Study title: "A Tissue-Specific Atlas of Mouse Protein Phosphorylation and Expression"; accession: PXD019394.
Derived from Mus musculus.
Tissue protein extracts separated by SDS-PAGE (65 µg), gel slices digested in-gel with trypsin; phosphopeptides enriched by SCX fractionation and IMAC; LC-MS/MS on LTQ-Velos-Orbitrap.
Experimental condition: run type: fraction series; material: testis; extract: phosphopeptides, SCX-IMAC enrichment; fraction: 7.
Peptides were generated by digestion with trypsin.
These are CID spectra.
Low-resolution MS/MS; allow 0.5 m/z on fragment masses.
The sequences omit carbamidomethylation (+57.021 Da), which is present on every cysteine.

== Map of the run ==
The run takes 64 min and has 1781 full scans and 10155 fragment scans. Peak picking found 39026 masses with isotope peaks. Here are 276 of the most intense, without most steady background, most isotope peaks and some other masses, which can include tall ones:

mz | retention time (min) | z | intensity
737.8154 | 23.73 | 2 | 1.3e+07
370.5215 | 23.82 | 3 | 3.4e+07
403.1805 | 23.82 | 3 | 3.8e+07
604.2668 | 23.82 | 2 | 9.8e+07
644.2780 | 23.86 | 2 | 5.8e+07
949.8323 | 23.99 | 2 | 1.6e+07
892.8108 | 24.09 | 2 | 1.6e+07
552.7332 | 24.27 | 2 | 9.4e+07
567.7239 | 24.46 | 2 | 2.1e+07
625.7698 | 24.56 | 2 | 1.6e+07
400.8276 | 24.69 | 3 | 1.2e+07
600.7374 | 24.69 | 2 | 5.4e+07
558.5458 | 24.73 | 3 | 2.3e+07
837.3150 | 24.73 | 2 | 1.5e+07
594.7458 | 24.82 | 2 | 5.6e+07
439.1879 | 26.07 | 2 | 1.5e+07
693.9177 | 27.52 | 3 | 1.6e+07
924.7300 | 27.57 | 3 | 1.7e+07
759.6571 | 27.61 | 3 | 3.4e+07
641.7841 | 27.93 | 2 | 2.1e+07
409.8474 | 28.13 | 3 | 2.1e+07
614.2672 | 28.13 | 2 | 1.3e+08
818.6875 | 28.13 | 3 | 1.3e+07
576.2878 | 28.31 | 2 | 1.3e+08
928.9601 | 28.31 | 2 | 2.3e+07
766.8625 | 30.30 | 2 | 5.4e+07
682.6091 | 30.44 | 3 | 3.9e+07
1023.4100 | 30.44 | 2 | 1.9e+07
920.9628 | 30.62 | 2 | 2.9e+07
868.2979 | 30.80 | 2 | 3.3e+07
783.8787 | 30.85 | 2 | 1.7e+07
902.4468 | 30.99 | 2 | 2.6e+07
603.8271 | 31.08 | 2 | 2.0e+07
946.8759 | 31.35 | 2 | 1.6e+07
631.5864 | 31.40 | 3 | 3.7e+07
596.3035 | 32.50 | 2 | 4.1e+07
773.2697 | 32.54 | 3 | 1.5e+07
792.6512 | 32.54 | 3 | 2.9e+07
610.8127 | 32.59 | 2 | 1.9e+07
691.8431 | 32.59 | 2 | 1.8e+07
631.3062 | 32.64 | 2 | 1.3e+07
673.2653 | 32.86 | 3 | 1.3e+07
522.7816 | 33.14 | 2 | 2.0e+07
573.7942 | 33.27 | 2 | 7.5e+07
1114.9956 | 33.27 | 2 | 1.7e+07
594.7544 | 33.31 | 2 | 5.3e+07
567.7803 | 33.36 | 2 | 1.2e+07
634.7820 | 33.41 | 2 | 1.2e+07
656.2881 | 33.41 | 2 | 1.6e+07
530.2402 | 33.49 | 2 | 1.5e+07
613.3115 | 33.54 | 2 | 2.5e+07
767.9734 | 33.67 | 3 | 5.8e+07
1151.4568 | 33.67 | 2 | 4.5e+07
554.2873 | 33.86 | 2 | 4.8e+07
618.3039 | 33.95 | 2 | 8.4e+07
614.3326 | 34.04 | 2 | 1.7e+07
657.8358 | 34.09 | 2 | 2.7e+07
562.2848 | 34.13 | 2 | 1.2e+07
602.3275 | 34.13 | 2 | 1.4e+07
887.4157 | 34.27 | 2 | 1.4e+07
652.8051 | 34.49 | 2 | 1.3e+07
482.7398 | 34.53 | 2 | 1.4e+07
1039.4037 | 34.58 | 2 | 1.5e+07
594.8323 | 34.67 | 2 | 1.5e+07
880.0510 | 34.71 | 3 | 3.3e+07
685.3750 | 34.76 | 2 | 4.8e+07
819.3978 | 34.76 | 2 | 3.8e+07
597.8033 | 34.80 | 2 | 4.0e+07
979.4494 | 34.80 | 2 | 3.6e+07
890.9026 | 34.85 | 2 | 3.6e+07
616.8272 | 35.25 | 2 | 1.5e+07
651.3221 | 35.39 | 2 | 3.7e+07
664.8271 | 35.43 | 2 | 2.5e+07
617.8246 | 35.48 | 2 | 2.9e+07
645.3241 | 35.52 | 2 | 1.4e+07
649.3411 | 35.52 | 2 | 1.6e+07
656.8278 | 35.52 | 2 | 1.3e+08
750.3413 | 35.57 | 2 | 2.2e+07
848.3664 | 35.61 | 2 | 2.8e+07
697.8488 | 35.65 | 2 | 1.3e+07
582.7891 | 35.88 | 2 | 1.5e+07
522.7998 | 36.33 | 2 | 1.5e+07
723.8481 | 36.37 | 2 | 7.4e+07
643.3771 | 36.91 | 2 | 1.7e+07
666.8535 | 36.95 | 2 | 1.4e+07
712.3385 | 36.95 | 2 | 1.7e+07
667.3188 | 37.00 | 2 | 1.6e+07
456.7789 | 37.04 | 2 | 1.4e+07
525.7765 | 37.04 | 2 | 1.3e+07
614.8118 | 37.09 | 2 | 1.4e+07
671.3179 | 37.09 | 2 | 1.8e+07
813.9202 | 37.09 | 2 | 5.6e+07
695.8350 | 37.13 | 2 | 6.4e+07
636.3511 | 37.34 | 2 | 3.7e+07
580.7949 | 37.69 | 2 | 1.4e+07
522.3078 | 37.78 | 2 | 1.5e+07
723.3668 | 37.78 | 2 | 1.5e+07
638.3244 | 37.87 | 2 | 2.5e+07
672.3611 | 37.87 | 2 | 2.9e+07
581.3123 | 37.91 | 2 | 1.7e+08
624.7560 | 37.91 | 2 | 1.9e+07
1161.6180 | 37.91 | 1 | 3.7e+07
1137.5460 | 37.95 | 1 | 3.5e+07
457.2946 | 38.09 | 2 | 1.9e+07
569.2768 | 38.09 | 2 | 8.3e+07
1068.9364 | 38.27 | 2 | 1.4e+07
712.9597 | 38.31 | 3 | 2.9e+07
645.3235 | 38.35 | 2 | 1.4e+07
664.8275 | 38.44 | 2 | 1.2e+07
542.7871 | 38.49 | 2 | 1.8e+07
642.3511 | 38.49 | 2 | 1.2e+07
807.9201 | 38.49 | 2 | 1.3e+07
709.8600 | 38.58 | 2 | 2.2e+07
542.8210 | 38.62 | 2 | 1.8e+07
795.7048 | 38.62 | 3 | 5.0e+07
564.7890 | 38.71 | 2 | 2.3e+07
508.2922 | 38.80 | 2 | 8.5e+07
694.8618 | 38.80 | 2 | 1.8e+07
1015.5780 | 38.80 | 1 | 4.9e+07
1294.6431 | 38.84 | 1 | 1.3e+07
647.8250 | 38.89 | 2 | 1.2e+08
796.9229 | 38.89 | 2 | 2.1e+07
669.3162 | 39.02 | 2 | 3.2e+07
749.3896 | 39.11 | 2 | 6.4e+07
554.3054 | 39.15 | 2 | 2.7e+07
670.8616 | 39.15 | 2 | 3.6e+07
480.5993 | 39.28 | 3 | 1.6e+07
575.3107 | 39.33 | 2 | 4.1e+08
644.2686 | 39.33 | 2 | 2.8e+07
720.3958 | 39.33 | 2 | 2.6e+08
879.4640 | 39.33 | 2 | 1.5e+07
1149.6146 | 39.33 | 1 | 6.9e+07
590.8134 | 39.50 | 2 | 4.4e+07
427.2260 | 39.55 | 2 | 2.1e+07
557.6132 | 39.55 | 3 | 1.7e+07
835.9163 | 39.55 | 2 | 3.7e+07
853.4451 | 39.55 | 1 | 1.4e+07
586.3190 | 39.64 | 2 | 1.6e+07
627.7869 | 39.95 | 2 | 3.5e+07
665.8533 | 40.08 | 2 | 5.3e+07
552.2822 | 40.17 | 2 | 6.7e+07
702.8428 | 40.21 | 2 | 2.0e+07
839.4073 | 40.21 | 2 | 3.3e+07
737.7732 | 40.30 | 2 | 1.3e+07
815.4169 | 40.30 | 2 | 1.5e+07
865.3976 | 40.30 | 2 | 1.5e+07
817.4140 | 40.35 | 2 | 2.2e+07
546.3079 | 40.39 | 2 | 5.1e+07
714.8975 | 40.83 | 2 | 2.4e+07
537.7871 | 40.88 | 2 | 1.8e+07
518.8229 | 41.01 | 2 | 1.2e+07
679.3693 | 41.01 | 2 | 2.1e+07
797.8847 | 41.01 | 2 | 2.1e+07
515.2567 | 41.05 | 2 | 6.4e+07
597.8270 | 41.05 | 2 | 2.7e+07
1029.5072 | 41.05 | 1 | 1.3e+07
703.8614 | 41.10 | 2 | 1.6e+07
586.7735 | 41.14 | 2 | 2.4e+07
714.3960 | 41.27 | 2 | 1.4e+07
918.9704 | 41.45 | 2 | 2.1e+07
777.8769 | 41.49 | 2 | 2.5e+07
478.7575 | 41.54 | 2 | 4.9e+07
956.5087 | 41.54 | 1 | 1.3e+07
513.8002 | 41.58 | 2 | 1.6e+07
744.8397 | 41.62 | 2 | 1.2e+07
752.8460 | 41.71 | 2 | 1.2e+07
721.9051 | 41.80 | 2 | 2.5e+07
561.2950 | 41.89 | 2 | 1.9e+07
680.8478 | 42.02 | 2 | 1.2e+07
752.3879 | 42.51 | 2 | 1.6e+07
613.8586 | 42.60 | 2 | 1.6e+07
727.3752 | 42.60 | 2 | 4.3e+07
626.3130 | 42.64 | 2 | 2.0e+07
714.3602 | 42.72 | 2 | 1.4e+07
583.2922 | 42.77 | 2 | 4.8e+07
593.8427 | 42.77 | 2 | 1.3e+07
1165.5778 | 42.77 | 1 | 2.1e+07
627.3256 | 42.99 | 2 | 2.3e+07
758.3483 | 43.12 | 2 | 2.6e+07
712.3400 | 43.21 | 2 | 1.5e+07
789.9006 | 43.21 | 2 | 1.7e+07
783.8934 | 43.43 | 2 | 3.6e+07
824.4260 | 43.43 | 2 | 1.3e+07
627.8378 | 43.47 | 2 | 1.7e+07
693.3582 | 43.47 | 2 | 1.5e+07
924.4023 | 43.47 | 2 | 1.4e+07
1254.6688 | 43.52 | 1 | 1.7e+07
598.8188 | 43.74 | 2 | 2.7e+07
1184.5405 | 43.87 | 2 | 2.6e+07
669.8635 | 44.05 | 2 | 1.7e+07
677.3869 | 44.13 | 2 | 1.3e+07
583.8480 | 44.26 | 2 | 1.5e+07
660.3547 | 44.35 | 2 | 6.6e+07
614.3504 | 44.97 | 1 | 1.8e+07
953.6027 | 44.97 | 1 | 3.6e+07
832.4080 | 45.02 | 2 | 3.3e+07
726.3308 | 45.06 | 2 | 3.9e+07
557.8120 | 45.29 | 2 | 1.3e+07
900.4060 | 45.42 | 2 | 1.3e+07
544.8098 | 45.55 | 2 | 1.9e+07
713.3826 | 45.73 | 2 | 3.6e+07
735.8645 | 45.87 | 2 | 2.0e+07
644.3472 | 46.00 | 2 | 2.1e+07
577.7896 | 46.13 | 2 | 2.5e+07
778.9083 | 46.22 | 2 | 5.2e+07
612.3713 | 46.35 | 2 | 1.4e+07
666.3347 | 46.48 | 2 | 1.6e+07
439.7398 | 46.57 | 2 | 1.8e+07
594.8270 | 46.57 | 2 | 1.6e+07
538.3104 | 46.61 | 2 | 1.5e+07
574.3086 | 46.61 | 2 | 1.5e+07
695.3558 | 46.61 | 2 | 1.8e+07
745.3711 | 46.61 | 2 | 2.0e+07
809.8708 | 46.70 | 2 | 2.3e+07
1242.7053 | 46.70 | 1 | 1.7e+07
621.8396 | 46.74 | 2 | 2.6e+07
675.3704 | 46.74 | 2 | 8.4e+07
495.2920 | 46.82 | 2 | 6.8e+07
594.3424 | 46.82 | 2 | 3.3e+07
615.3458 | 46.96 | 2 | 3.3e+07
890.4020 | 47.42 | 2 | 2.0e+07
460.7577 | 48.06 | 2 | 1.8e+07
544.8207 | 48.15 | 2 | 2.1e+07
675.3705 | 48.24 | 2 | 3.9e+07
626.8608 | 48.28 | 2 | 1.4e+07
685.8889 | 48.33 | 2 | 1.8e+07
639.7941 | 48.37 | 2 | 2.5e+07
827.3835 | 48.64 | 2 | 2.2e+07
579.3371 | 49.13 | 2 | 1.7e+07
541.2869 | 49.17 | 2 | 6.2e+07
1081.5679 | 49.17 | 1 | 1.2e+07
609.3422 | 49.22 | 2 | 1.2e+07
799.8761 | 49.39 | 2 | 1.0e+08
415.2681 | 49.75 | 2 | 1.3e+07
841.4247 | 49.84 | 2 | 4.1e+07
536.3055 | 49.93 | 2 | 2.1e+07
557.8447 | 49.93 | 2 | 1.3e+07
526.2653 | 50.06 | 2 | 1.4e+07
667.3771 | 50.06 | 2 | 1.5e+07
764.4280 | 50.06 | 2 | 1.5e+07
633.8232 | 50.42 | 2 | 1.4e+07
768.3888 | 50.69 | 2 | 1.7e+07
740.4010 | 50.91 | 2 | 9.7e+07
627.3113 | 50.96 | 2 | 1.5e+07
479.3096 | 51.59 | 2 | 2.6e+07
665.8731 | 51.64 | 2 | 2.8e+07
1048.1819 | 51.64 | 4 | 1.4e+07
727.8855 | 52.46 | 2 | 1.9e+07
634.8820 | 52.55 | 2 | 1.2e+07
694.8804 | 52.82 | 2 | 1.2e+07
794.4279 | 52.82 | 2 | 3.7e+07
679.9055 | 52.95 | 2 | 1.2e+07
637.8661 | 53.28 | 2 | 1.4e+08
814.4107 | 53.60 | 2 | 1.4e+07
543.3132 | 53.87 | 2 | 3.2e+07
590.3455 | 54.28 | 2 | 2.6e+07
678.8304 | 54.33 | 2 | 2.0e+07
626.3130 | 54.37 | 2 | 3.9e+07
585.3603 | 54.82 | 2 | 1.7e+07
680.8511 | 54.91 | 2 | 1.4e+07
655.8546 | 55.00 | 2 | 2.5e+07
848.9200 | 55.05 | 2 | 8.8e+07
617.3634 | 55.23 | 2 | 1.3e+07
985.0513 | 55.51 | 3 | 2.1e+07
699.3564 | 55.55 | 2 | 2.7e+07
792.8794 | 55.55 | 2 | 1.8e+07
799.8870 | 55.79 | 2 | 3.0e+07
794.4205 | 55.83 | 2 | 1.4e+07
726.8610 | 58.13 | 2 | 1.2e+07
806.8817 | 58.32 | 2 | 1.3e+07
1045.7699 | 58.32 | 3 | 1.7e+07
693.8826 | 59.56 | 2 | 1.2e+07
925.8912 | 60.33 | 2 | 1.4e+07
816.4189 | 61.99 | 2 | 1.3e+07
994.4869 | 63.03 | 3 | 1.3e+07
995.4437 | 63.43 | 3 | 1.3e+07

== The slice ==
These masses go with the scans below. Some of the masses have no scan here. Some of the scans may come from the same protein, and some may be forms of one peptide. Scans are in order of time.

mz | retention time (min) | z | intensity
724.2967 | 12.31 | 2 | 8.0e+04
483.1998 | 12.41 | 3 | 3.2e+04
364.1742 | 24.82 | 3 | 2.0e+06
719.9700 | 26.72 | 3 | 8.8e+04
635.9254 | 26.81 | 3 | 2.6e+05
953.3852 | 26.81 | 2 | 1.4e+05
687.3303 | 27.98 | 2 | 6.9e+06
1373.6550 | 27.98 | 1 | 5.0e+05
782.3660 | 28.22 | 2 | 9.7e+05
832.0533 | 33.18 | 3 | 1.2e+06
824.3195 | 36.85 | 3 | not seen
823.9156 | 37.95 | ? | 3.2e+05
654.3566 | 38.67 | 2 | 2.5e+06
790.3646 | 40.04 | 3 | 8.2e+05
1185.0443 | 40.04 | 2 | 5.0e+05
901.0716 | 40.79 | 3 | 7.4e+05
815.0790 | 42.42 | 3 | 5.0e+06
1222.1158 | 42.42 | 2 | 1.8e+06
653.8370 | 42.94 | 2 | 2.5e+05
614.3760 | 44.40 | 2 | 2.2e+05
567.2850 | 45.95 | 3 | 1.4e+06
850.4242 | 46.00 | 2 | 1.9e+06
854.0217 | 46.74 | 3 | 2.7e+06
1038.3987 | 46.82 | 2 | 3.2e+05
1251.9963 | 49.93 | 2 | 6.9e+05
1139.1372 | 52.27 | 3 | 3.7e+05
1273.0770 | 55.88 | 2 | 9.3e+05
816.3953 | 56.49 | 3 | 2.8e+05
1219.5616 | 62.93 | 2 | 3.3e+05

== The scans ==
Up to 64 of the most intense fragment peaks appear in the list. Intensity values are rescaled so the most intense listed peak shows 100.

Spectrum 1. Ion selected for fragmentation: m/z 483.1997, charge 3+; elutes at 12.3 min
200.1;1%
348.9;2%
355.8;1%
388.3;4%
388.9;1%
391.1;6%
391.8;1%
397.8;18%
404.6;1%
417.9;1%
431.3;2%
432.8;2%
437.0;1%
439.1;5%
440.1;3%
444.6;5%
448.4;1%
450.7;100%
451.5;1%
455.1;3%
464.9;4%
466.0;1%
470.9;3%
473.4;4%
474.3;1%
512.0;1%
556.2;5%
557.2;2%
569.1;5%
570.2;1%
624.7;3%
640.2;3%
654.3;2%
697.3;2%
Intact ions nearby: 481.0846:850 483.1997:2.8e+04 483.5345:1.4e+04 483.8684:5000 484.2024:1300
Match: AKGSET(+79.97)PGAT(+79.97)PGSK - medium, 65%; AKGS(+79.97)ETPGAT(+79.97)PGSK - very low, 25%; AKGSET(+79.97)PGATPGS(+79.97)K - very low, 5%
Assigned peaks (first sequence): 450.7 [precursor-H3PO4 3+]; 397.8 [y8 2+]; 391.1 [b9-H3PO4 2+]; 569.1 [y5]; 556.2 [b6-H3PO4]; 473.4 [b5]; 388.3 [y4]; 624.7 [y12 2+]; 654.3 [b6]; 557.2 [b6-H3PO4 iso1]; 570.2 [y5 iso1]; 474.3 [b5 iso1]

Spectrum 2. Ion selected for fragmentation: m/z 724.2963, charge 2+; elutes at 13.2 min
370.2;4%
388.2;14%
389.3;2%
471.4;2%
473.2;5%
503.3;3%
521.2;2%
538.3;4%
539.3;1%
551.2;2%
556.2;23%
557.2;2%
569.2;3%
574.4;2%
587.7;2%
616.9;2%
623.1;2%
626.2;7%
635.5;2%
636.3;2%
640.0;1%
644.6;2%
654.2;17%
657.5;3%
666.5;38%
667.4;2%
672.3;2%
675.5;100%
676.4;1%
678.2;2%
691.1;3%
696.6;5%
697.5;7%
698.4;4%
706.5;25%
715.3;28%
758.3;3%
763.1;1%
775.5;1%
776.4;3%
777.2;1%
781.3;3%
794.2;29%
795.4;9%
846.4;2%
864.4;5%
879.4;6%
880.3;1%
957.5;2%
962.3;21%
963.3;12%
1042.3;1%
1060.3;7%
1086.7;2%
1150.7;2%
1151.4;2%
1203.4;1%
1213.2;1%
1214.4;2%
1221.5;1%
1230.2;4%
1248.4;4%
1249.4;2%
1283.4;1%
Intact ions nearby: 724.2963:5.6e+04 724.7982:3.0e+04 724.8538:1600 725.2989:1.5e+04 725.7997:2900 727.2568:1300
Match: AKGSET(+79.97)PGAT(+79.97)PGSK - fairly high, 95%
Assigned peaks: 675.5 [precursor-H3PO4 2+]; 794.2 [y8]; 715.3 [precursor-H2O 2+]; 556.2 [b6-H3PO4]; 962.3 [b10-H3PO4]; 654.2 [b6]; 388.2 [y4]; 963.3 [b10-H3PO4 iso1]; 697.5 [y7]; 1060.3 [b10]; 626.2 [a6]; 879.4 [b9]; 473.2 [b5]; 370.2 [y4-H2O]; 698.4 [y7 iso1]; 1248.4 [y12]; 569.2 [y5]; 781.3 [b9-H3PO4]; 776.4 [y8-H2O]; 636.3 [b6-H2O]; 957.5 [y9-H2O]; 623.1 [y6-NH3]; 389.3 [y4 iso1]; 1249.4 [y12 iso1]; 557.2 [b6-H3PO4 iso1]; 880.3 [b9 iso1]; 1203.4 [b13-H3PO4]

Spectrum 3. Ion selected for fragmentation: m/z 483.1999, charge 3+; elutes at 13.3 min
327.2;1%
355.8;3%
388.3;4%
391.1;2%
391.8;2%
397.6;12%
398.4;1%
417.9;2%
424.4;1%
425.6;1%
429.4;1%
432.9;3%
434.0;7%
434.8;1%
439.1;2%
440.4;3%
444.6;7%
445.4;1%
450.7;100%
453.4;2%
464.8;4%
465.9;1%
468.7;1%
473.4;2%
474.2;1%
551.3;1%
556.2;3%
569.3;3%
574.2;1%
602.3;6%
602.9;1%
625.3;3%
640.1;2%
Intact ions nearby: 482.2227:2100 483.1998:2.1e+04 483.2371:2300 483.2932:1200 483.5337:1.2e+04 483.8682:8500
Same neutral mass as scan 2, at another charge and at about the same time. Recurring here: that scan's b5, y4 and y5.
Match: AKGSET(+79.97)PGAT(+79.97)PGSK - medium, 65%; AKGSET(+79.97)PGATPGS(+79.97)K - very low, 10%; AKGS(+79.97)ETPGAT(+79.97)PGSK - very low, 10%
Assigned peaks (first sequence): 450.7 [precursor-H3PO4 3+]; 397.6 [y8 2+]; 602.3 [b13-H3PO4 2+]; 388.3 [y4]; 440.4 [b9 2+]; 556.2 [b6-H3PO4]; 355.8 [b8-H3PO4 2+]; 569.3 [y5]; 473.4 [b5]

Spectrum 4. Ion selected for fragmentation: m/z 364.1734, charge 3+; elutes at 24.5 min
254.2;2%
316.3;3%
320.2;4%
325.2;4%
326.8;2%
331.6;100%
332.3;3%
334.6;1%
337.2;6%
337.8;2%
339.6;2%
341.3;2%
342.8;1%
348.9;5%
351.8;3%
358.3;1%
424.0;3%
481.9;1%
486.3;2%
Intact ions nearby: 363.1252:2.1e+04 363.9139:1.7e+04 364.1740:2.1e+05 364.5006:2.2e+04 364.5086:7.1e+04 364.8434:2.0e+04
Match: KDSQEQNNK - low, 40%
Assigned peaks: no ion series assigned

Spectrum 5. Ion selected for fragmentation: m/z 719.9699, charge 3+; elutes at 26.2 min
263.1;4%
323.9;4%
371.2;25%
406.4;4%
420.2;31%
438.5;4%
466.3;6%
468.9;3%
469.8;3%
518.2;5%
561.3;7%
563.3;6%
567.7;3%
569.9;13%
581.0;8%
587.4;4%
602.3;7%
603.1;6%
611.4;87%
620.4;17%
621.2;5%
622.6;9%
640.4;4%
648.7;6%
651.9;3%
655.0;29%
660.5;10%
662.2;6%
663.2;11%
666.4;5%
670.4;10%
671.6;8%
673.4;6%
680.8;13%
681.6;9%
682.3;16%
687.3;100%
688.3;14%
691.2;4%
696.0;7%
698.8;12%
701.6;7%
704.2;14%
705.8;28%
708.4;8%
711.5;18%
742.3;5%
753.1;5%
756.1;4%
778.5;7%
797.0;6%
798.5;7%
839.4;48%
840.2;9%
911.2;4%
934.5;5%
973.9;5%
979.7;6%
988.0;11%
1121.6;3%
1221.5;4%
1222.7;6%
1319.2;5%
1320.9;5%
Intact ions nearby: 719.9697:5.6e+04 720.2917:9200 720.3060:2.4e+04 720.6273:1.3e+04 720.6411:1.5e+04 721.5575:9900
Match: S(+79.97)PPREGSQGELTPANSQS(+79.97)R - low, 45%; S(+79.97)PPREGSQGELTPANS(+79.97)QSR - low, 40%
Assigned peaks (first sequence): 687.3 [precursor-H3PO4 3+]; 611.4 [b12-H3PO4 2+]; 839.4 [y7]; 420.2 [b4-H3PO4 or y7 2+]; 371.2 [y7-H3PO4 2+]; 620.4 [y11 2+]; 704.2 [b6]; 660.5 [b12 2+]; 840.2 [y7 iso1]; 518.2 [b4]; 742.3 [y6]

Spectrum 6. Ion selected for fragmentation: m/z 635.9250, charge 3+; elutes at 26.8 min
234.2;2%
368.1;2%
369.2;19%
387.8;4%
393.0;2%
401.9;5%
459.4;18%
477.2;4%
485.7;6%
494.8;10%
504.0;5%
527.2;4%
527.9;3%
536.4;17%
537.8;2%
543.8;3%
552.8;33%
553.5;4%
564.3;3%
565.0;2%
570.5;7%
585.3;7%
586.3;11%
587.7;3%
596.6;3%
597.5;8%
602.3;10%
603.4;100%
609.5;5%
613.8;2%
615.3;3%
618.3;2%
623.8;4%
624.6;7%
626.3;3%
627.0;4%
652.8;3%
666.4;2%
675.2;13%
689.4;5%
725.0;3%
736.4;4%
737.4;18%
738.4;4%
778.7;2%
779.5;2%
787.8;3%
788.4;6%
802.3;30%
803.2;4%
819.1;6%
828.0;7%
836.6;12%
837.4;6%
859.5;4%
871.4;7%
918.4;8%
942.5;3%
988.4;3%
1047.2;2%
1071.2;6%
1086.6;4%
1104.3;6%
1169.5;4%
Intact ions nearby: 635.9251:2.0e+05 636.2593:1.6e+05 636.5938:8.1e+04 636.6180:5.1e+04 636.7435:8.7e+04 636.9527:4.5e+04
Match: TDRGGDSIGET(+79.97)PT(+79.97)PGASK - high, 99%
Assigned peaks: 603.4 [precursor-H3PO4 3+]; 552.8 [y10 2+]; 802.3 [b8]; 369.2 [y7 2+]; 459.4 [y5]; 737.4 [y7]; 536.4 [b11-H3PO4 2+]; 675.2 [b13-H3PO4 2+]; 836.6 [y16-H2O 2+ or b16 2+]; 494.8 [b10 2+]; 602.3 [b6]; 918.4 [y8]; 1104.3 [y10]; 504.0 [y10-H3PO4 2+]; 689.4 [b7]; 609.5 [y11 2+]; 859.5 [b9]; 738.4 [y7 iso1]; 803.2 [b8 iso1]; 1169.5 [b11]; 787.8 [b16-H3PO4 2+]; 988.4 [b10]; 652.8 [y12 2+]; 234.2 [y2]

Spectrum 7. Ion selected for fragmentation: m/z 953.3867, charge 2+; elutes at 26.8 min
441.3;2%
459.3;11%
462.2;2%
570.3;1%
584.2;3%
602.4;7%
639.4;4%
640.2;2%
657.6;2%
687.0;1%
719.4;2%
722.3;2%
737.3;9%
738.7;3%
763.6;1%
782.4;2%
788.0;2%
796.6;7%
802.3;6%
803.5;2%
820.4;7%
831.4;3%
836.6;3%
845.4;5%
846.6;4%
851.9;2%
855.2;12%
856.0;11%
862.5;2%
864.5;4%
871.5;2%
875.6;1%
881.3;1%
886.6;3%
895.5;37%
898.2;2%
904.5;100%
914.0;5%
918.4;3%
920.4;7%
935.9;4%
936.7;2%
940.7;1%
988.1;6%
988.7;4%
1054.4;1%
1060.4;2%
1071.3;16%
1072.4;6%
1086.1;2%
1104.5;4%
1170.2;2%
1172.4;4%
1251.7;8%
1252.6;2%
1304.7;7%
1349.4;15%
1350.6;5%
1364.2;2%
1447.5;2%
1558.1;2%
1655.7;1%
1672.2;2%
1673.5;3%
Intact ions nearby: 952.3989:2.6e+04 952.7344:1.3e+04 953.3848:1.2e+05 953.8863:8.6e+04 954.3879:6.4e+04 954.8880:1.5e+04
Same neutral mass as scan 6, at another charge and at about the same time. Shared peaks include scan 6's b6, b8, y5, y7, y8 and y10.
Match: TDRGGDSIGET(+79.97)PT(+79.97)PGASK - high, 99%
Assigned peaks: 904.5 [precursor-H3PO4 2+]; 1071.3 [b11-H3PO4]; 1349.4 [b13-H3PO4]; 459.3 [y5]; 737.3 [y7]; 602.4 [b6]; 820.4 [y8-H3PO4]; 1304.7 [y12]; 796.6 [y16-H3PO4 2+]; 802.3 [b8]; 1072.4 [b11-H3PO4 iso1]; 845.4 [y16 2+]; 1350.6 [b13-H3PO4 iso1]; 1104.5 [y10]; 639.4 [y7-H3PO4]; 918.4 [y8]; 584.2 [b6-H2O]; 719.4 [y7-H2O]; 1447.5 [b13]

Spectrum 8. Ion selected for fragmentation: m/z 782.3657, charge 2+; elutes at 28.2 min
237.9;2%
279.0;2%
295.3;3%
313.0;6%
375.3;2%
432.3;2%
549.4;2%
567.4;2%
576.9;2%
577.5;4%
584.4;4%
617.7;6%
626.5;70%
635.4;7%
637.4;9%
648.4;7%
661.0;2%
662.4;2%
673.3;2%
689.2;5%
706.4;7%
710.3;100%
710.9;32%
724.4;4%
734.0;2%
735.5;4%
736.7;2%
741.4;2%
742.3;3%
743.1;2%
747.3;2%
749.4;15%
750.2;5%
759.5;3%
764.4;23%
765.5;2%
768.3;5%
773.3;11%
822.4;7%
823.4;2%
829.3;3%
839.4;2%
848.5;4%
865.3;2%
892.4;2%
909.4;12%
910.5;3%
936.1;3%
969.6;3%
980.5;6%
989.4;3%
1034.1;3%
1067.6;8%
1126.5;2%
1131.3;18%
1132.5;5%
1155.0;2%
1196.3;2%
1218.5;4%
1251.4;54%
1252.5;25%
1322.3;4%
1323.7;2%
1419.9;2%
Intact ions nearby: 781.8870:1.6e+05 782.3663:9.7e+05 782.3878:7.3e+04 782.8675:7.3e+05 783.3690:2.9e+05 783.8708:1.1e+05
Match: GSPAPSSASSSASDLSR - high, 99%
Assigned peaks: 710.3 [y15 2+]; 626.5 [y13 2+]; 1251.4 [y13]; 1252.5 [y13 iso1]; 909.4 [y9]; 773.3 [precursor-H2O 2+]; 637.4 [b8-H2O]; 1067.6 [y11]; 648.4 [y6]; 822.4 [y8]; 980.5 [y10]; 313.0 [b4]; 724.4 [b9-H2O]; 584.4 [b7]; 735.5 [y7]; 742.3 [b9]; 295.3 [b4-H2O]; 829.3 [b10]; 910.5 [y9 iso1]; 969.6 [b12-H2O]; 892.4 [y9-NH3]; 823.4 [y8 iso1]; 375.3 [y3]

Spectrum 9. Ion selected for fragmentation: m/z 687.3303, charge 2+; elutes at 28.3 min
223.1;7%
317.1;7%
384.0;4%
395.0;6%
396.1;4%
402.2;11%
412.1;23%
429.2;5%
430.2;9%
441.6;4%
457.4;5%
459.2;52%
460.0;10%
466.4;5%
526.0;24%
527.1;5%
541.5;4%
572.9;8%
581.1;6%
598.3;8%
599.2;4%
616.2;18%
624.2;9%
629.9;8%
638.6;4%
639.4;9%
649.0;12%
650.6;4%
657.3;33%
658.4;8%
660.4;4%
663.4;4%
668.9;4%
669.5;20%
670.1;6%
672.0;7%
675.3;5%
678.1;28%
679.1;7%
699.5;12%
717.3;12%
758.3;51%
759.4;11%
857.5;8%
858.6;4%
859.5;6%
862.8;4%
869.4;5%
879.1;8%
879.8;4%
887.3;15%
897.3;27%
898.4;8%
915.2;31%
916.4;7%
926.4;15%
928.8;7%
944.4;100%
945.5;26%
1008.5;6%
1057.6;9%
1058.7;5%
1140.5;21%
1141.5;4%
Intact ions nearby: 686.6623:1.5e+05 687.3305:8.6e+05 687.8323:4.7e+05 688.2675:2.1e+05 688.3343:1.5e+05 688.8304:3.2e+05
Match: GGDSIGETPTPGASK - high, 99%
Assigned peaks: 944.4 [y10]; 459.2 [y5]; 758.3 [y8]; 657.3 [y7]; 915.2 [b10]; 678.1 [precursor-H2O 2+]; 897.3 [b10-H2O]; 945.5 [y10 iso1]; 412.1 [b5-H2O]; 1140.5 [b13]; 616.2 [b7]; 926.4 [y10-H2O]; 887.3 [y9]; 717.3 [b8]; 759.4 [y8 iso1]; 402.2 [a5]; 460.0 [y5 iso1]; 1057.6 [y11]; 430.2 [b5]; 658.4 [y7 iso1]; 572.9 [y12 2+]; 598.3 [b7-H2O]; 898.4 [b10-H2O iso1]; 317.1 [b4]; 1058.7 [y11 iso1]; 869.4 [y9-H2O]; 1141.5 [b13 iso1]; 599.2 [b7-H2O iso1]

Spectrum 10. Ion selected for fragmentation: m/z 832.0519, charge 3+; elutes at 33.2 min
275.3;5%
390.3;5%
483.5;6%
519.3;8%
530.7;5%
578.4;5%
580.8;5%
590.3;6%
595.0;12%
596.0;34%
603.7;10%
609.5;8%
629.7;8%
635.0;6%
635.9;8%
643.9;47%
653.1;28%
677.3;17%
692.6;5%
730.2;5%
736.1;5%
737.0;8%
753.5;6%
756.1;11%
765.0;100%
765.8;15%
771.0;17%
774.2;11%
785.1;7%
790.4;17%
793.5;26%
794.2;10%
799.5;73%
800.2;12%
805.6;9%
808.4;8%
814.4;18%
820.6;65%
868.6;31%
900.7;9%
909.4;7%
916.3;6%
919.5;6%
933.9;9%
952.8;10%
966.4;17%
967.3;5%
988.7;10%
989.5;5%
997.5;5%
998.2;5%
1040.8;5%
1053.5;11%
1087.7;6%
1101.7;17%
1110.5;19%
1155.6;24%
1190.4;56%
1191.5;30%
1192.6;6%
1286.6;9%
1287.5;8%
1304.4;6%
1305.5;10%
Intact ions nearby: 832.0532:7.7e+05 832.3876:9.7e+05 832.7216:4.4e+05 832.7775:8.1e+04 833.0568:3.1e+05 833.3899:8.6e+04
Match: IATQSQRT(+79.97)PPGSPSSELSAEDQK - low, 60%; IATQS(+79.97)QRTPPGSPSSELSAEDQK - very low, 30%; IAT(+79.97)QSQRTPPGSPSSELSAEDQK - very low, 5%
Assigned peaks (first sequence): 765.0 [y15 2+]; 799.5 [precursor-H3PO4 3+]; 1190.4 [y11]; 643.9 [b12-H2O 2+]; 596.0 [y11 2+]; 868.6 [b8-H3PO4]; 1191.5 [y11 iso1]; 653.1 [b12 2+]; 1155.6 [y21 2+]; 1110.5 [b21 2+]; 677.3 [y6]; 966.4 [b8]; 771.0 [y21 3+]; 1101.7 [b21-H2O 2+]; 790.4 [y7]; 1053.5 [b20 2+]; 756.1 [y15-H2O 2+]; 952.8 [b18 2+]; 603.7 [b12-H3PO4 2+]; 988.7 [b19 2+ or y18-H2O 2+]; 1286.6 [b12-H2O]; 609.5 [b11 2+]; 519.3 [y4]; 909.4 [b17 2+]; 590.3 [y5]; 919.5 [y8]; 1304.4 [b12]; 1040.8 [y19 2+]; 580.8 [b10 2+]; 390.3 [y3]; 275.3 [y2]; 967.3 [b8 iso1]; 997.5 [y18 2+]

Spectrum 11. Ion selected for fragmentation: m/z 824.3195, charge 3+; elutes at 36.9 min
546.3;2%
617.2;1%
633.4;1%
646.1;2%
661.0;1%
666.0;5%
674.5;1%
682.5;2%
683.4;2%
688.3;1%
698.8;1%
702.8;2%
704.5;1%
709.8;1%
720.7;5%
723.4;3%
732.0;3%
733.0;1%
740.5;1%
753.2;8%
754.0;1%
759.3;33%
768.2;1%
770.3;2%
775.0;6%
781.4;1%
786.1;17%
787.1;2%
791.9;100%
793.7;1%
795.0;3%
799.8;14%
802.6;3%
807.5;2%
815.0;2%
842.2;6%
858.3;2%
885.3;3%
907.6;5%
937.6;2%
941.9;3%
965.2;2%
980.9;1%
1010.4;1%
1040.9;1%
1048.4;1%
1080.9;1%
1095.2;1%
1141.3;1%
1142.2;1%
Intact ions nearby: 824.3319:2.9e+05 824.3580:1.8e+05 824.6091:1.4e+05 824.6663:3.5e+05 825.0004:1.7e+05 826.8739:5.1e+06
Match: unknown

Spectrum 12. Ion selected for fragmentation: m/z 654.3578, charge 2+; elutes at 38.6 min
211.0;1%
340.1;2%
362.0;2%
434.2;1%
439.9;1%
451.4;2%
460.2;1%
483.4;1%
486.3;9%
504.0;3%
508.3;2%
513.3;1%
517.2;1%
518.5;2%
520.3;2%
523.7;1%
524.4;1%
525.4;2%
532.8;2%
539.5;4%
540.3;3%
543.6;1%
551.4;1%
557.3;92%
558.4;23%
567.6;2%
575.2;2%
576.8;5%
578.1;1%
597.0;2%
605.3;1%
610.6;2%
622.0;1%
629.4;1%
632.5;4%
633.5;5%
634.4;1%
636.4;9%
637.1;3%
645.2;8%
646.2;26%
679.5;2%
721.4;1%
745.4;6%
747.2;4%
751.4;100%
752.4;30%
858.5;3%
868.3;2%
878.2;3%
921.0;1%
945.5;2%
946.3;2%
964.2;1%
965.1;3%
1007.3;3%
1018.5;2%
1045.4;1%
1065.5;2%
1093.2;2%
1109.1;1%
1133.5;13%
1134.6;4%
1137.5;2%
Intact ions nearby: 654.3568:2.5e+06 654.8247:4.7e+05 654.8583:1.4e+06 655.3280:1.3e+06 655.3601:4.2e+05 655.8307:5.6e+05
Match: (+42.01)-AGLPVRDPAVDR - medium, 70%
Assigned peaks: 751.4 [b7]; 557.3 [y5]; 752.4 [b7 iso1]; 646.2 [precursor-NH3 2+]; 558.4 [y5 iso1]; 1133.5 [b11]; 636.4 [b6]; 645.2 [precursor-H2O 2+]; 1134.6 [b11 iso1]; 1137.5 [y10]; 1018.5 [b10]

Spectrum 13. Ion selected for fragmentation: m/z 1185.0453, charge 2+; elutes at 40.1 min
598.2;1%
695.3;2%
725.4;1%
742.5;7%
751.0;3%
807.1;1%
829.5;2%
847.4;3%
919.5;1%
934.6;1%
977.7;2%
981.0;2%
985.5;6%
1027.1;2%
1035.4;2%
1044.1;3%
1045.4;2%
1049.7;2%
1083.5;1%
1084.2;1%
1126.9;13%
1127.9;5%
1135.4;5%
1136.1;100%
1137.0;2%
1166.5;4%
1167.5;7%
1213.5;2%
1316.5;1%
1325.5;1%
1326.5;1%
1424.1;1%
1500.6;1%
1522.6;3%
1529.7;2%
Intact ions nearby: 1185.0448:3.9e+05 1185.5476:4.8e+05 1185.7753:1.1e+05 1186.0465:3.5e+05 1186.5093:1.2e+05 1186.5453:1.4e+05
Match: LADAMAES(+79.97)PSRDVVGSGTELQR - fairly high, 85%
Assigned peaks: 1136.1 [precursor-H3PO4 2+]; 751.0 [y14 2+]; 1044.1 [y20-H3PO4 2+]; 847.4 [y8]; 1522.6 [b14]; 1035.4 [b10-H2O]

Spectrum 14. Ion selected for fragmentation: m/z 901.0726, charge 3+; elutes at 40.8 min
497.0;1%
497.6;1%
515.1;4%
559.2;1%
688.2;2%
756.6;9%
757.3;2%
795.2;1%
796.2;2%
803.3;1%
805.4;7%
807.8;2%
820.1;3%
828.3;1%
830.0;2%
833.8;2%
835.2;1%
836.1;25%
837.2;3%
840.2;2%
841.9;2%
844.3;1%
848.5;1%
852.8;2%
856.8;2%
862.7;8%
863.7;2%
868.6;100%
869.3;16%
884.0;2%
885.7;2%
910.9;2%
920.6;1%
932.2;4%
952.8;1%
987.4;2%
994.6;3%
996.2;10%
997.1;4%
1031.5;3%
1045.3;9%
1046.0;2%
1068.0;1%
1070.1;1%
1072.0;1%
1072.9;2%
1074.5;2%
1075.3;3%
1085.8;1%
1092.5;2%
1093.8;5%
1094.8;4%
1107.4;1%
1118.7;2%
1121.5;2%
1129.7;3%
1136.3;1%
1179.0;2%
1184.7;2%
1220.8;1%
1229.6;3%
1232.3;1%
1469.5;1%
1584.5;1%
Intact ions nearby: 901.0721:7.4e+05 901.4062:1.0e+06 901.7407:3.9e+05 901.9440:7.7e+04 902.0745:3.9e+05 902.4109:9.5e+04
Match: SGVAEAPGGS(+79.97)KAPS(+79.97)IDGKEDLDLAEK - high, 98%
Assigned peaks: 868.6 [precursor-H3PO4 3+]; 836.1 [b18-H3PO4 2+]; 996.2 [y19-H3PO4 2+]; 1045.3 [y20-H3PO4 2+ or y19 2+]; 756.6 [y14-H3PO4 2+ or y13 2+]; 805.4 [y14 2+]; 1093.8 [y20 2+]; 515.1 [b6]; 994.6 [b12-H3PO4]; 1075.3 [b12-NH3]; 885.7 [b18 2+]

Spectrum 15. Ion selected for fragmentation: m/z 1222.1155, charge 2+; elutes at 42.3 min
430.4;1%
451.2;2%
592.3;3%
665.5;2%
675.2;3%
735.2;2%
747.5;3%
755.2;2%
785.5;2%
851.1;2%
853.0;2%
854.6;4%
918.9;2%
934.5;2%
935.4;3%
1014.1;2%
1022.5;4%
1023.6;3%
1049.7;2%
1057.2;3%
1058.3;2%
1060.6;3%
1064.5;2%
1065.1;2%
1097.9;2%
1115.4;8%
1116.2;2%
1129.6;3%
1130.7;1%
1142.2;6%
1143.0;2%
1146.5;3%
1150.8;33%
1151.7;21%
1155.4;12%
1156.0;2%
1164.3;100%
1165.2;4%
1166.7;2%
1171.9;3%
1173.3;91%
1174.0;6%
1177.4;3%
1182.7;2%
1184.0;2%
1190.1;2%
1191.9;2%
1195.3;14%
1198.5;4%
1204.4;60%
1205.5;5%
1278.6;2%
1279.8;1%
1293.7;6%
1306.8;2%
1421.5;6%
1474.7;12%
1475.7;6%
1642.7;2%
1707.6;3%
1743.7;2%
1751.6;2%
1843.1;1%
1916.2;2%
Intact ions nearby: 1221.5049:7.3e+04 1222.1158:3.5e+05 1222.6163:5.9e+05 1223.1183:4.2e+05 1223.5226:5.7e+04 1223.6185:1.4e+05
Match: LTTTGQVTS(+79.97)PVKGASFITSTNPR - fairly high, 90%; LTTTGQVT(+79.97)SPVKGASFITSTNPR - very low, 5%
Assigned peaks (first sequence): 1173.3 [precursor-H3PO4 2+]; 1150.8 [y11]; 1151.7 [y11 iso1]; 1195.3 [b12-H3PO4]; 1474.7 [y14]; 1115.4 [y21 2+]; 1421.5 [b14]; 1475.7 [y14 iso1]; 1293.7 [b12]; 1022.5 [y9]; 935.4 [y8]; 675.2 [y6]; 1023.6 [y9 iso1]; 1014.1 [y19 2+]; 1278.6 [y12]; 1279.8 [y12 iso1]

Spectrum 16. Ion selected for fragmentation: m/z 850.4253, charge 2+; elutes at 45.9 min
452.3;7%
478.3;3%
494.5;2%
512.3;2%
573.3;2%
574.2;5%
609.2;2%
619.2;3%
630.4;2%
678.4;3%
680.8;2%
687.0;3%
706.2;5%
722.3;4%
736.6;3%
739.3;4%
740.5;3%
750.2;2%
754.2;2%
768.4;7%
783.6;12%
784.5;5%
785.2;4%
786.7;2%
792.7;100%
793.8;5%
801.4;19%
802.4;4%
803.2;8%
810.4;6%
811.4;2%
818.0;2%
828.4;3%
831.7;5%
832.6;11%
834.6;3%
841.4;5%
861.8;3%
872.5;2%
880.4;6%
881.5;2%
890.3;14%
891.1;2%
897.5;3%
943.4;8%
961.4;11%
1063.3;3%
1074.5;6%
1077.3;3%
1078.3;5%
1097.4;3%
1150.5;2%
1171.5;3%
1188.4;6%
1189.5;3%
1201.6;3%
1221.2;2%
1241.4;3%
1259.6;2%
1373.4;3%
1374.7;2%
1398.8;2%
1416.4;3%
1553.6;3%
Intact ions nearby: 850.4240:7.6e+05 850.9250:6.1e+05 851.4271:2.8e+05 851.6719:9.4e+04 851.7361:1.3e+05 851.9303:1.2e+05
Match: DLVLANLASPSS(+79.97)PAHK - fairly high, 95%; DLVLANLASPS(+79.97)SPAHK - very low, 5%
Assigned peaks (first sequence): 792.7 [y15 2+]; 801.4 [precursor-H3PO4 2+]; 890.3 [y8]; 961.4 [y9]; 943.4 [y9-H2O]; 803.2 [y7]; 452.3 [y4]; 880.4 [b9-NH3]; 1188.4 [y11]; 1074.5 [y10]; 810.4 [b8]; 841.4 [precursor-H2O 2+]; 706.2 [y6]; 739.3 [b7]; 785.2 [y7-H2O]; 722.3 [b7-NH3]; 1171.5 [y11-NH3]; 897.5 [b9]; 1189.5 [y11 iso1]; 1553.6 [b15]; 619.2 [y5]; 740.5 [b7 iso1]; 1241.4 [y12-H2O]; 609.2 [b6-NH3]; 630.4 [y12 2+]; 891.1 [y8 iso1]; 881.5 [b9-NH3 iso1]; 1150.5 [b12-H3PO4]; 512.3 [b5]; 811.4 [b8 iso1]

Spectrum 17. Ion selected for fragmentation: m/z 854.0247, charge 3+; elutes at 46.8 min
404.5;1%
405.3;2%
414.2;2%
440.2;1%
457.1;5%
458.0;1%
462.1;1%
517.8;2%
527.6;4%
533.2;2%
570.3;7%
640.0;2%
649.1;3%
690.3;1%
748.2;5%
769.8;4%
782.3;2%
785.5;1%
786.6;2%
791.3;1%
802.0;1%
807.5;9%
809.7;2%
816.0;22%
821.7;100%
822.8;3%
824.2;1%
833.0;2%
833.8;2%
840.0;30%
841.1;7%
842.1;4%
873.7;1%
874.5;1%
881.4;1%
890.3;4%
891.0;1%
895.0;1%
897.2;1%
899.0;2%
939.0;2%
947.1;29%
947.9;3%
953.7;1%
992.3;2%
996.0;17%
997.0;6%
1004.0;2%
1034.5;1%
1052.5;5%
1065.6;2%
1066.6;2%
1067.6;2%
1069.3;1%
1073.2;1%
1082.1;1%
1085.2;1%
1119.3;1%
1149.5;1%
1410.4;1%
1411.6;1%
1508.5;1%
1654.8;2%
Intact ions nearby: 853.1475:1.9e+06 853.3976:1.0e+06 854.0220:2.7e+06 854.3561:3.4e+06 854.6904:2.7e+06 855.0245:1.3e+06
Match: unassigned

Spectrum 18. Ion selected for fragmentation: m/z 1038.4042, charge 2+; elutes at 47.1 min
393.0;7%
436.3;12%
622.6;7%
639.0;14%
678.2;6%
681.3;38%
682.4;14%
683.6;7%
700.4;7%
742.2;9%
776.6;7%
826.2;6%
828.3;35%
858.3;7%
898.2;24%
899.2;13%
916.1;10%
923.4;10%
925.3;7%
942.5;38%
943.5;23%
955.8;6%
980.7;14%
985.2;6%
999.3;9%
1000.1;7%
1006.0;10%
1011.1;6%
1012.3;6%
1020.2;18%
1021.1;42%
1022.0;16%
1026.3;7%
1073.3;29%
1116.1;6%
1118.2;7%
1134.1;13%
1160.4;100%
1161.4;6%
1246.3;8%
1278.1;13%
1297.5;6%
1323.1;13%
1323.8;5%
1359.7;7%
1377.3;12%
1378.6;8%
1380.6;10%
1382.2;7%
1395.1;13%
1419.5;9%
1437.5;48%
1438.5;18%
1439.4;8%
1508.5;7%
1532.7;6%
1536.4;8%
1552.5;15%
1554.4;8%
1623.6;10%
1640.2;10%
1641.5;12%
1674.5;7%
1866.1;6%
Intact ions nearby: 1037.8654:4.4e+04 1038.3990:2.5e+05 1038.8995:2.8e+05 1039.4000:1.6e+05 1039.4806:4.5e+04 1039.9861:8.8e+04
Match: GGYMDDGGYSMNFNMSSSR - high, 99%
Assigned peaks: 1160.4 [y10]; 1437.5 [y13]; 942.5 [y8]; 681.3 [y6]; 828.3 [y7]; 1073.3 [y9]; 898.2 [b9-H2O]; 943.5 [y8 iso1]; 1438.5 [y13 iso1]; 1552.5 [y14]; 639.0 [b6]; 682.4 [y6 iso1]; 1134.1 [b11]; 899.2 [b9-H2O iso1]; 1377.3 [b13-H2O]; 436.3 [y4]; 1380.6 [y12]; 916.1 [b9]; 1623.6 [b15-NH3]; 1419.5 [y13-H2O]; 776.6 [y14 2+]; 925.3 [y8-NH3]; 1161.4 [y10 iso1]; 678.2 [b7-H2O]; 985.2 [b10-H2O]; 1116.1 [b11-H2O]

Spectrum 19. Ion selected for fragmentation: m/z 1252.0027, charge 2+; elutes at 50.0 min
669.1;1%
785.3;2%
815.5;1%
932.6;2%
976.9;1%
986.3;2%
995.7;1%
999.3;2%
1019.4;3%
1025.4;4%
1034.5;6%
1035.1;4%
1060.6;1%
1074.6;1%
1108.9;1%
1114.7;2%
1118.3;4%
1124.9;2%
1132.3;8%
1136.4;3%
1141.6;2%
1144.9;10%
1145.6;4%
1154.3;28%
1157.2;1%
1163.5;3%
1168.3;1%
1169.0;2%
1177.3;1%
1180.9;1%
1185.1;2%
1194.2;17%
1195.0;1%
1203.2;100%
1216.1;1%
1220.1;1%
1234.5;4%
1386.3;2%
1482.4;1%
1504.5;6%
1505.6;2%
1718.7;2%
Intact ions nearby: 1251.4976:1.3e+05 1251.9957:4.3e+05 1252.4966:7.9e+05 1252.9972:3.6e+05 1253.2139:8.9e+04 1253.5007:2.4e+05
Match: S(+79.97)TS(+79.97)PHDVDLCLVSPCEFSHR - medium, 75%; ST(+79.97)S(+79.97)PHDVDLCLVSPCEFSHR - very low, 10%; S(+79.97)T(+79.97)SPHDVDLCLVSPCEFSHR - very low, 5%
Assigned peaks (first sequence): 1203.2 [precursor-H3PO4 2+]; 1504.5 [y12]; 1034.5 [y17 2+]; 1118.3 [y9]; 1025.4 [y17-H2O 2+]; 1019.4 [y8]; 1386.3 [b12-H3PO4]; 1505.6 [y12 iso1]

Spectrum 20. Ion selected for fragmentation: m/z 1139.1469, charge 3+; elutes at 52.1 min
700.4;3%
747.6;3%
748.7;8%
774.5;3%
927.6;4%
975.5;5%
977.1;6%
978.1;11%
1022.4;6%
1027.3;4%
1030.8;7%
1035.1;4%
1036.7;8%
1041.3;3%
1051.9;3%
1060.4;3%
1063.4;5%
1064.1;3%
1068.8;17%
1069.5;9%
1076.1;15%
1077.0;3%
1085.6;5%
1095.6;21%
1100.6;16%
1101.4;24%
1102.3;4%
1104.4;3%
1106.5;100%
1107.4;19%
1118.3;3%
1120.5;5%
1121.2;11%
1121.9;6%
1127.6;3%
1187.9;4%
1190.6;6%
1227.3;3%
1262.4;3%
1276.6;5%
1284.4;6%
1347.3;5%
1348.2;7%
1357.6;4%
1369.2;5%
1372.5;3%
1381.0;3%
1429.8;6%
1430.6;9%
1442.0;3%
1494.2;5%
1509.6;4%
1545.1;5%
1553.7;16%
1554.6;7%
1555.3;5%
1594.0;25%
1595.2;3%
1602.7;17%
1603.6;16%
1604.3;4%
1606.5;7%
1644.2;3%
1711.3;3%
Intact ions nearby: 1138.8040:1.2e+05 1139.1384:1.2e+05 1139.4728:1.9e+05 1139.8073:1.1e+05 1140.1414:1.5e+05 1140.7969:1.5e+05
Match: LPPTFFCGVCS(+79.97)DTDEDNGNGEDFQSELRK isolated at M+1 - medium, 70%; LPPTFFCGVCSDTDEDNGNGEDFQS(+79.97)ELRK isolated at M+1 - very low, 10%
Assigned peaks (first sequence): 1106.5 [precursor-H3PO4 3+]; 1594.0 [y27-H2O 2+ or y27-NH3 2+]; 1101.4 [y28 3+]; 1602.7 [y27 2+]; 1068.8 [y27 3+ or y28-H3PO4 3+]; 1553.7 [y27-H3PO4 2+]; 1069.5 [y19-H3PO4 2+]; 1190.6 [y10-H2O]; 1276.6 [y22 2+]; 1035.1 [y18 2+]; 1381.0 [y24-H3PO4 2+]

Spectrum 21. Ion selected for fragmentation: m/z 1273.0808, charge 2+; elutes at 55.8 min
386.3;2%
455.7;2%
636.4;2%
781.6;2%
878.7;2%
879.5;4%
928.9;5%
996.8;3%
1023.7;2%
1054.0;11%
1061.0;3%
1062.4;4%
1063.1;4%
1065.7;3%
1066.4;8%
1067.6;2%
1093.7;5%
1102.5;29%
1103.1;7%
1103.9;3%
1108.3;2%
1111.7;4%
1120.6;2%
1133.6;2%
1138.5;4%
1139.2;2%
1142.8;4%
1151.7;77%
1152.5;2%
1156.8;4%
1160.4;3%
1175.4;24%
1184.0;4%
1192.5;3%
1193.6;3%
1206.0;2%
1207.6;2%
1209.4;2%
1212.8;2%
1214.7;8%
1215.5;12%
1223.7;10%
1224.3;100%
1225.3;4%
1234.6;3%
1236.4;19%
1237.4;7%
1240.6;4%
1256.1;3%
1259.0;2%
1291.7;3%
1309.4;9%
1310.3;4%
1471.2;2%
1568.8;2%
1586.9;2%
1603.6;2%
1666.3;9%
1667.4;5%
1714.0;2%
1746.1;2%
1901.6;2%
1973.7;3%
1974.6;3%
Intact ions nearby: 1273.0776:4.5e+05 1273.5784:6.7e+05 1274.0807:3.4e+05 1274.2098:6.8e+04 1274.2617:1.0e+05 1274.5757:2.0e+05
Match: TMIIS(+79.97)PERLDPFADGGKT(+79.97)PDPK - low, 60%; T(+79.97)MIISPERLDPFADGGKT(+79.97)PDPK - very low, 30%
Assigned peaks (first sequence): 1224.3 [precursor-H3PO4 2+]; 1102.5 [b20-H3PO4 2+]; 1236.4 [b10]; 1666.3 [b14]; 1309.4 [y12]; 1237.4 [b10 iso1]; 1667.4 [b14 iso1]; 879.5 [y8]; 1138.5 [b10-H3PO4]; 1310.3 [y12 iso1]; 1156.8 [y20 2+]; 1568.8 [b14-H3PO4]

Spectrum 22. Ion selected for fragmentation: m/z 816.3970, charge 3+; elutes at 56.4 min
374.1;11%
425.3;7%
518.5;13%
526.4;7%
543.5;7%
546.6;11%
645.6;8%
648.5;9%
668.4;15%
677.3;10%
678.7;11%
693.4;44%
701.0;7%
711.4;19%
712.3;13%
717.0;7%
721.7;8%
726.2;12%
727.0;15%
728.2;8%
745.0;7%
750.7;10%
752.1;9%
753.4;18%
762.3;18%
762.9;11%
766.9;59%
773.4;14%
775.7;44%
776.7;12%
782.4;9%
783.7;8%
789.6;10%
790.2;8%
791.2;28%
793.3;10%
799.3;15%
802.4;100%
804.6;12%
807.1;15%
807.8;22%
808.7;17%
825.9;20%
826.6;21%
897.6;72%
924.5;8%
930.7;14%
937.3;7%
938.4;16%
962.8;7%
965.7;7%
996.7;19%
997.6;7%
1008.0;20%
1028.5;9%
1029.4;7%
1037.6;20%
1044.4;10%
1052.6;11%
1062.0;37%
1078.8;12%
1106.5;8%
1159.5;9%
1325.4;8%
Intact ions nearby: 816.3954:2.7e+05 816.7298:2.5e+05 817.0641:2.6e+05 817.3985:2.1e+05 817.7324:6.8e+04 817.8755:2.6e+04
Match: KTWTFCGT(+79.97)PEYVAPEIILNK - low, 40%; KTWT(+79.97)FCGTPEYVAPEIILNK - very low, 30%; KT(+79.97)WTFCGTPEYVAPEIILNK - very low, 25%
Assigned peaks (first sequence): 802.4 [b13-H2O 2+]; 897.6 [y8]; 766.9 [b12-H2O 2+]; 775.7 [b12 2+]; 693.4 [y12 2+]; 826.6 [y7]; 1037.6 [b17 2+]; 711.4 [y6-H2O]; 996.7 [y9]; 726.2 [b11 2+]; 374.1 [y3]; 677.3 [b11-H3PO4 2+]; 1028.5 [b17-H2O 2+]; 1159.5 [b9]; 924.5 [b15 2+]; 997.6 [y9 iso1]

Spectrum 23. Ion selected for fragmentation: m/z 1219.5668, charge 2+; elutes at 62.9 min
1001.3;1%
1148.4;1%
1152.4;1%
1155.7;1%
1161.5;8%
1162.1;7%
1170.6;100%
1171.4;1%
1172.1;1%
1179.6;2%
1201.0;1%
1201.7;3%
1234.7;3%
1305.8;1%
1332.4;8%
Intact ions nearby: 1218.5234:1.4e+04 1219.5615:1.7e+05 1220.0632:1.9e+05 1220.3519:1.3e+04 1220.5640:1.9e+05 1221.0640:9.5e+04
Match: AGTLSITEFADMLSGNAGGFRS(+79.97)R - very low, 30%; AGTLSITEFADMLS(+79.97)GNAGGFRSR - very low, 20%; AGTLS(+79.97)ITEFADMLSGNAGGFRSR - very low, 5%
Assigned peaks (first sequence): 1170.6 [precursor-H3PO4 2+]; 1234.7 [y12-H3PO4]

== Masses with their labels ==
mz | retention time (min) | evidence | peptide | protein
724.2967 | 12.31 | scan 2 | AKGSET(+79.97)PGAT(+79.97)PGSK | Sf3b1
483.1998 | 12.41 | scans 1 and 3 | AKGSET(+79.97)PGAT(+79.97)PGSK (site uncertain) | Sf3b1
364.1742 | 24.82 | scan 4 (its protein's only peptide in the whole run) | KDSQEQNNK (only a guess) | Ankrd31, if the peptide is right (rests on one peptide)
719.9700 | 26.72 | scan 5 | S(+79.97)PPREGSQGELTPANSQS(+79.97)R (site uncertain) | Gps1
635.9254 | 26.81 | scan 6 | TDRGGDSIGET(+79.97)PT(+79.97)PGASK | Sf3b1
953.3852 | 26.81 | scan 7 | TDRGGDSIGET(+79.97)PT(+79.97)PGASK | Sf3b1
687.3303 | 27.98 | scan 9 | GGDSIGETPTPGASK | Sf3b1
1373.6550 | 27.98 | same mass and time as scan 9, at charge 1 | GGDSIGETPTPGASK | Sf3b1
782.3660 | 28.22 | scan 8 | GSPAPSSASSSASDLSR | Gps1
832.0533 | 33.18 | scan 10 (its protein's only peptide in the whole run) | IATQSQRT(+79.97)PPGSPSSELSAEDQK (site uncertain) | Spice1 (rests on one peptide)
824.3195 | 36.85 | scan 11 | unlabelled | -
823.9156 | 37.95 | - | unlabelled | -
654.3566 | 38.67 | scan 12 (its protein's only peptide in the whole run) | (+42.01)-AGLPVRDPAVDR (uncertain) | Cstf2, if the peptide is right (rests on one peptide)
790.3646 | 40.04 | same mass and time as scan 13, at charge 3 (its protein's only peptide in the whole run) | LADAMAES(+79.97)PSRDVVGSGTELQR | Bcas3 (rests on one peptide)
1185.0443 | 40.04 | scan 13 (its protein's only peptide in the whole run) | LADAMAES(+79.97)PSRDVVGSGTELQR | Bcas3 (rests on one peptide)
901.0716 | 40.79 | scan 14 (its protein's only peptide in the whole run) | SGVAEAPGGS(+79.97)KAPS(+79.97)IDGKEDLDLAEK | Brd8 (rests on one peptide)
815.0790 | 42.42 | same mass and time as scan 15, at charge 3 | LTTTGQVTS(+79.97)PVKGASFITSTNPR (site uncertain) | Lig3
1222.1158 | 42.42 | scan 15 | LTTTGQVTS(+79.97)PVKGASFITSTNPR (site uncertain) | Lig3
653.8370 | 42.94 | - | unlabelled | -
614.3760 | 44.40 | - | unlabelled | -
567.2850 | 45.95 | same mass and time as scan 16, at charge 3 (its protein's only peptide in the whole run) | DLVLANLASPSS(+79.97)PAHK (site uncertain) | Terf2 (rests on one peptide)
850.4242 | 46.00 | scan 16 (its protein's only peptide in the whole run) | DLVLANLASPSS(+79.97)PAHK (site uncertain) | Terf2 (rests on one peptide)
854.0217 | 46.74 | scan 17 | unlabelled | -
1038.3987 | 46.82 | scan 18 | GGYMDDGGYSMNFNMSSSR | Rbmxl1
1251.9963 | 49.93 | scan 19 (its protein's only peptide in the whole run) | S(+79.97)TS(+79.97)PHDVDLCLVSPCEFSHR (site uncertain) | Map1s (rests on one peptide)
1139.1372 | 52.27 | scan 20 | LPPTFFCGVCS(+79.97)DTDEDNGNGEDFQSELRK isolated at M+1 (uncertain) | Ranbp2, if the peptide is right
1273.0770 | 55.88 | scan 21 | TMIIS(+79.97)PERLDPFADGGKT(+79.97)PDPK (site uncertain) | Sf3b1
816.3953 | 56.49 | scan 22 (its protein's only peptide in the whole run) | KTWTFCGT(+79.97)PEYVAPEIILNK (site uncertain) | Prkg1 (rests on one peptide)
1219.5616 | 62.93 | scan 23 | AGTLSITEFADMLSGNAGGFRS(+79.97)R (only a guess) | Plec, if the peptide is right

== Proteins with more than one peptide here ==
- Scans 1, 2, 3, 6, 7, 9 and 21: 4 peptides of Splicing factor 3B subunit 1 (Sf3b1, Q99NB9). These scans cover residues 125-146, 239-252 and 316-333 of its 1304 residues.
- Scans 5 and 8: 2 peptides of COP9 signalosome complex subunit 1 (Gps1, G3UXW9). These scans cover residues 3-19 and 503-521 of its 526 residues.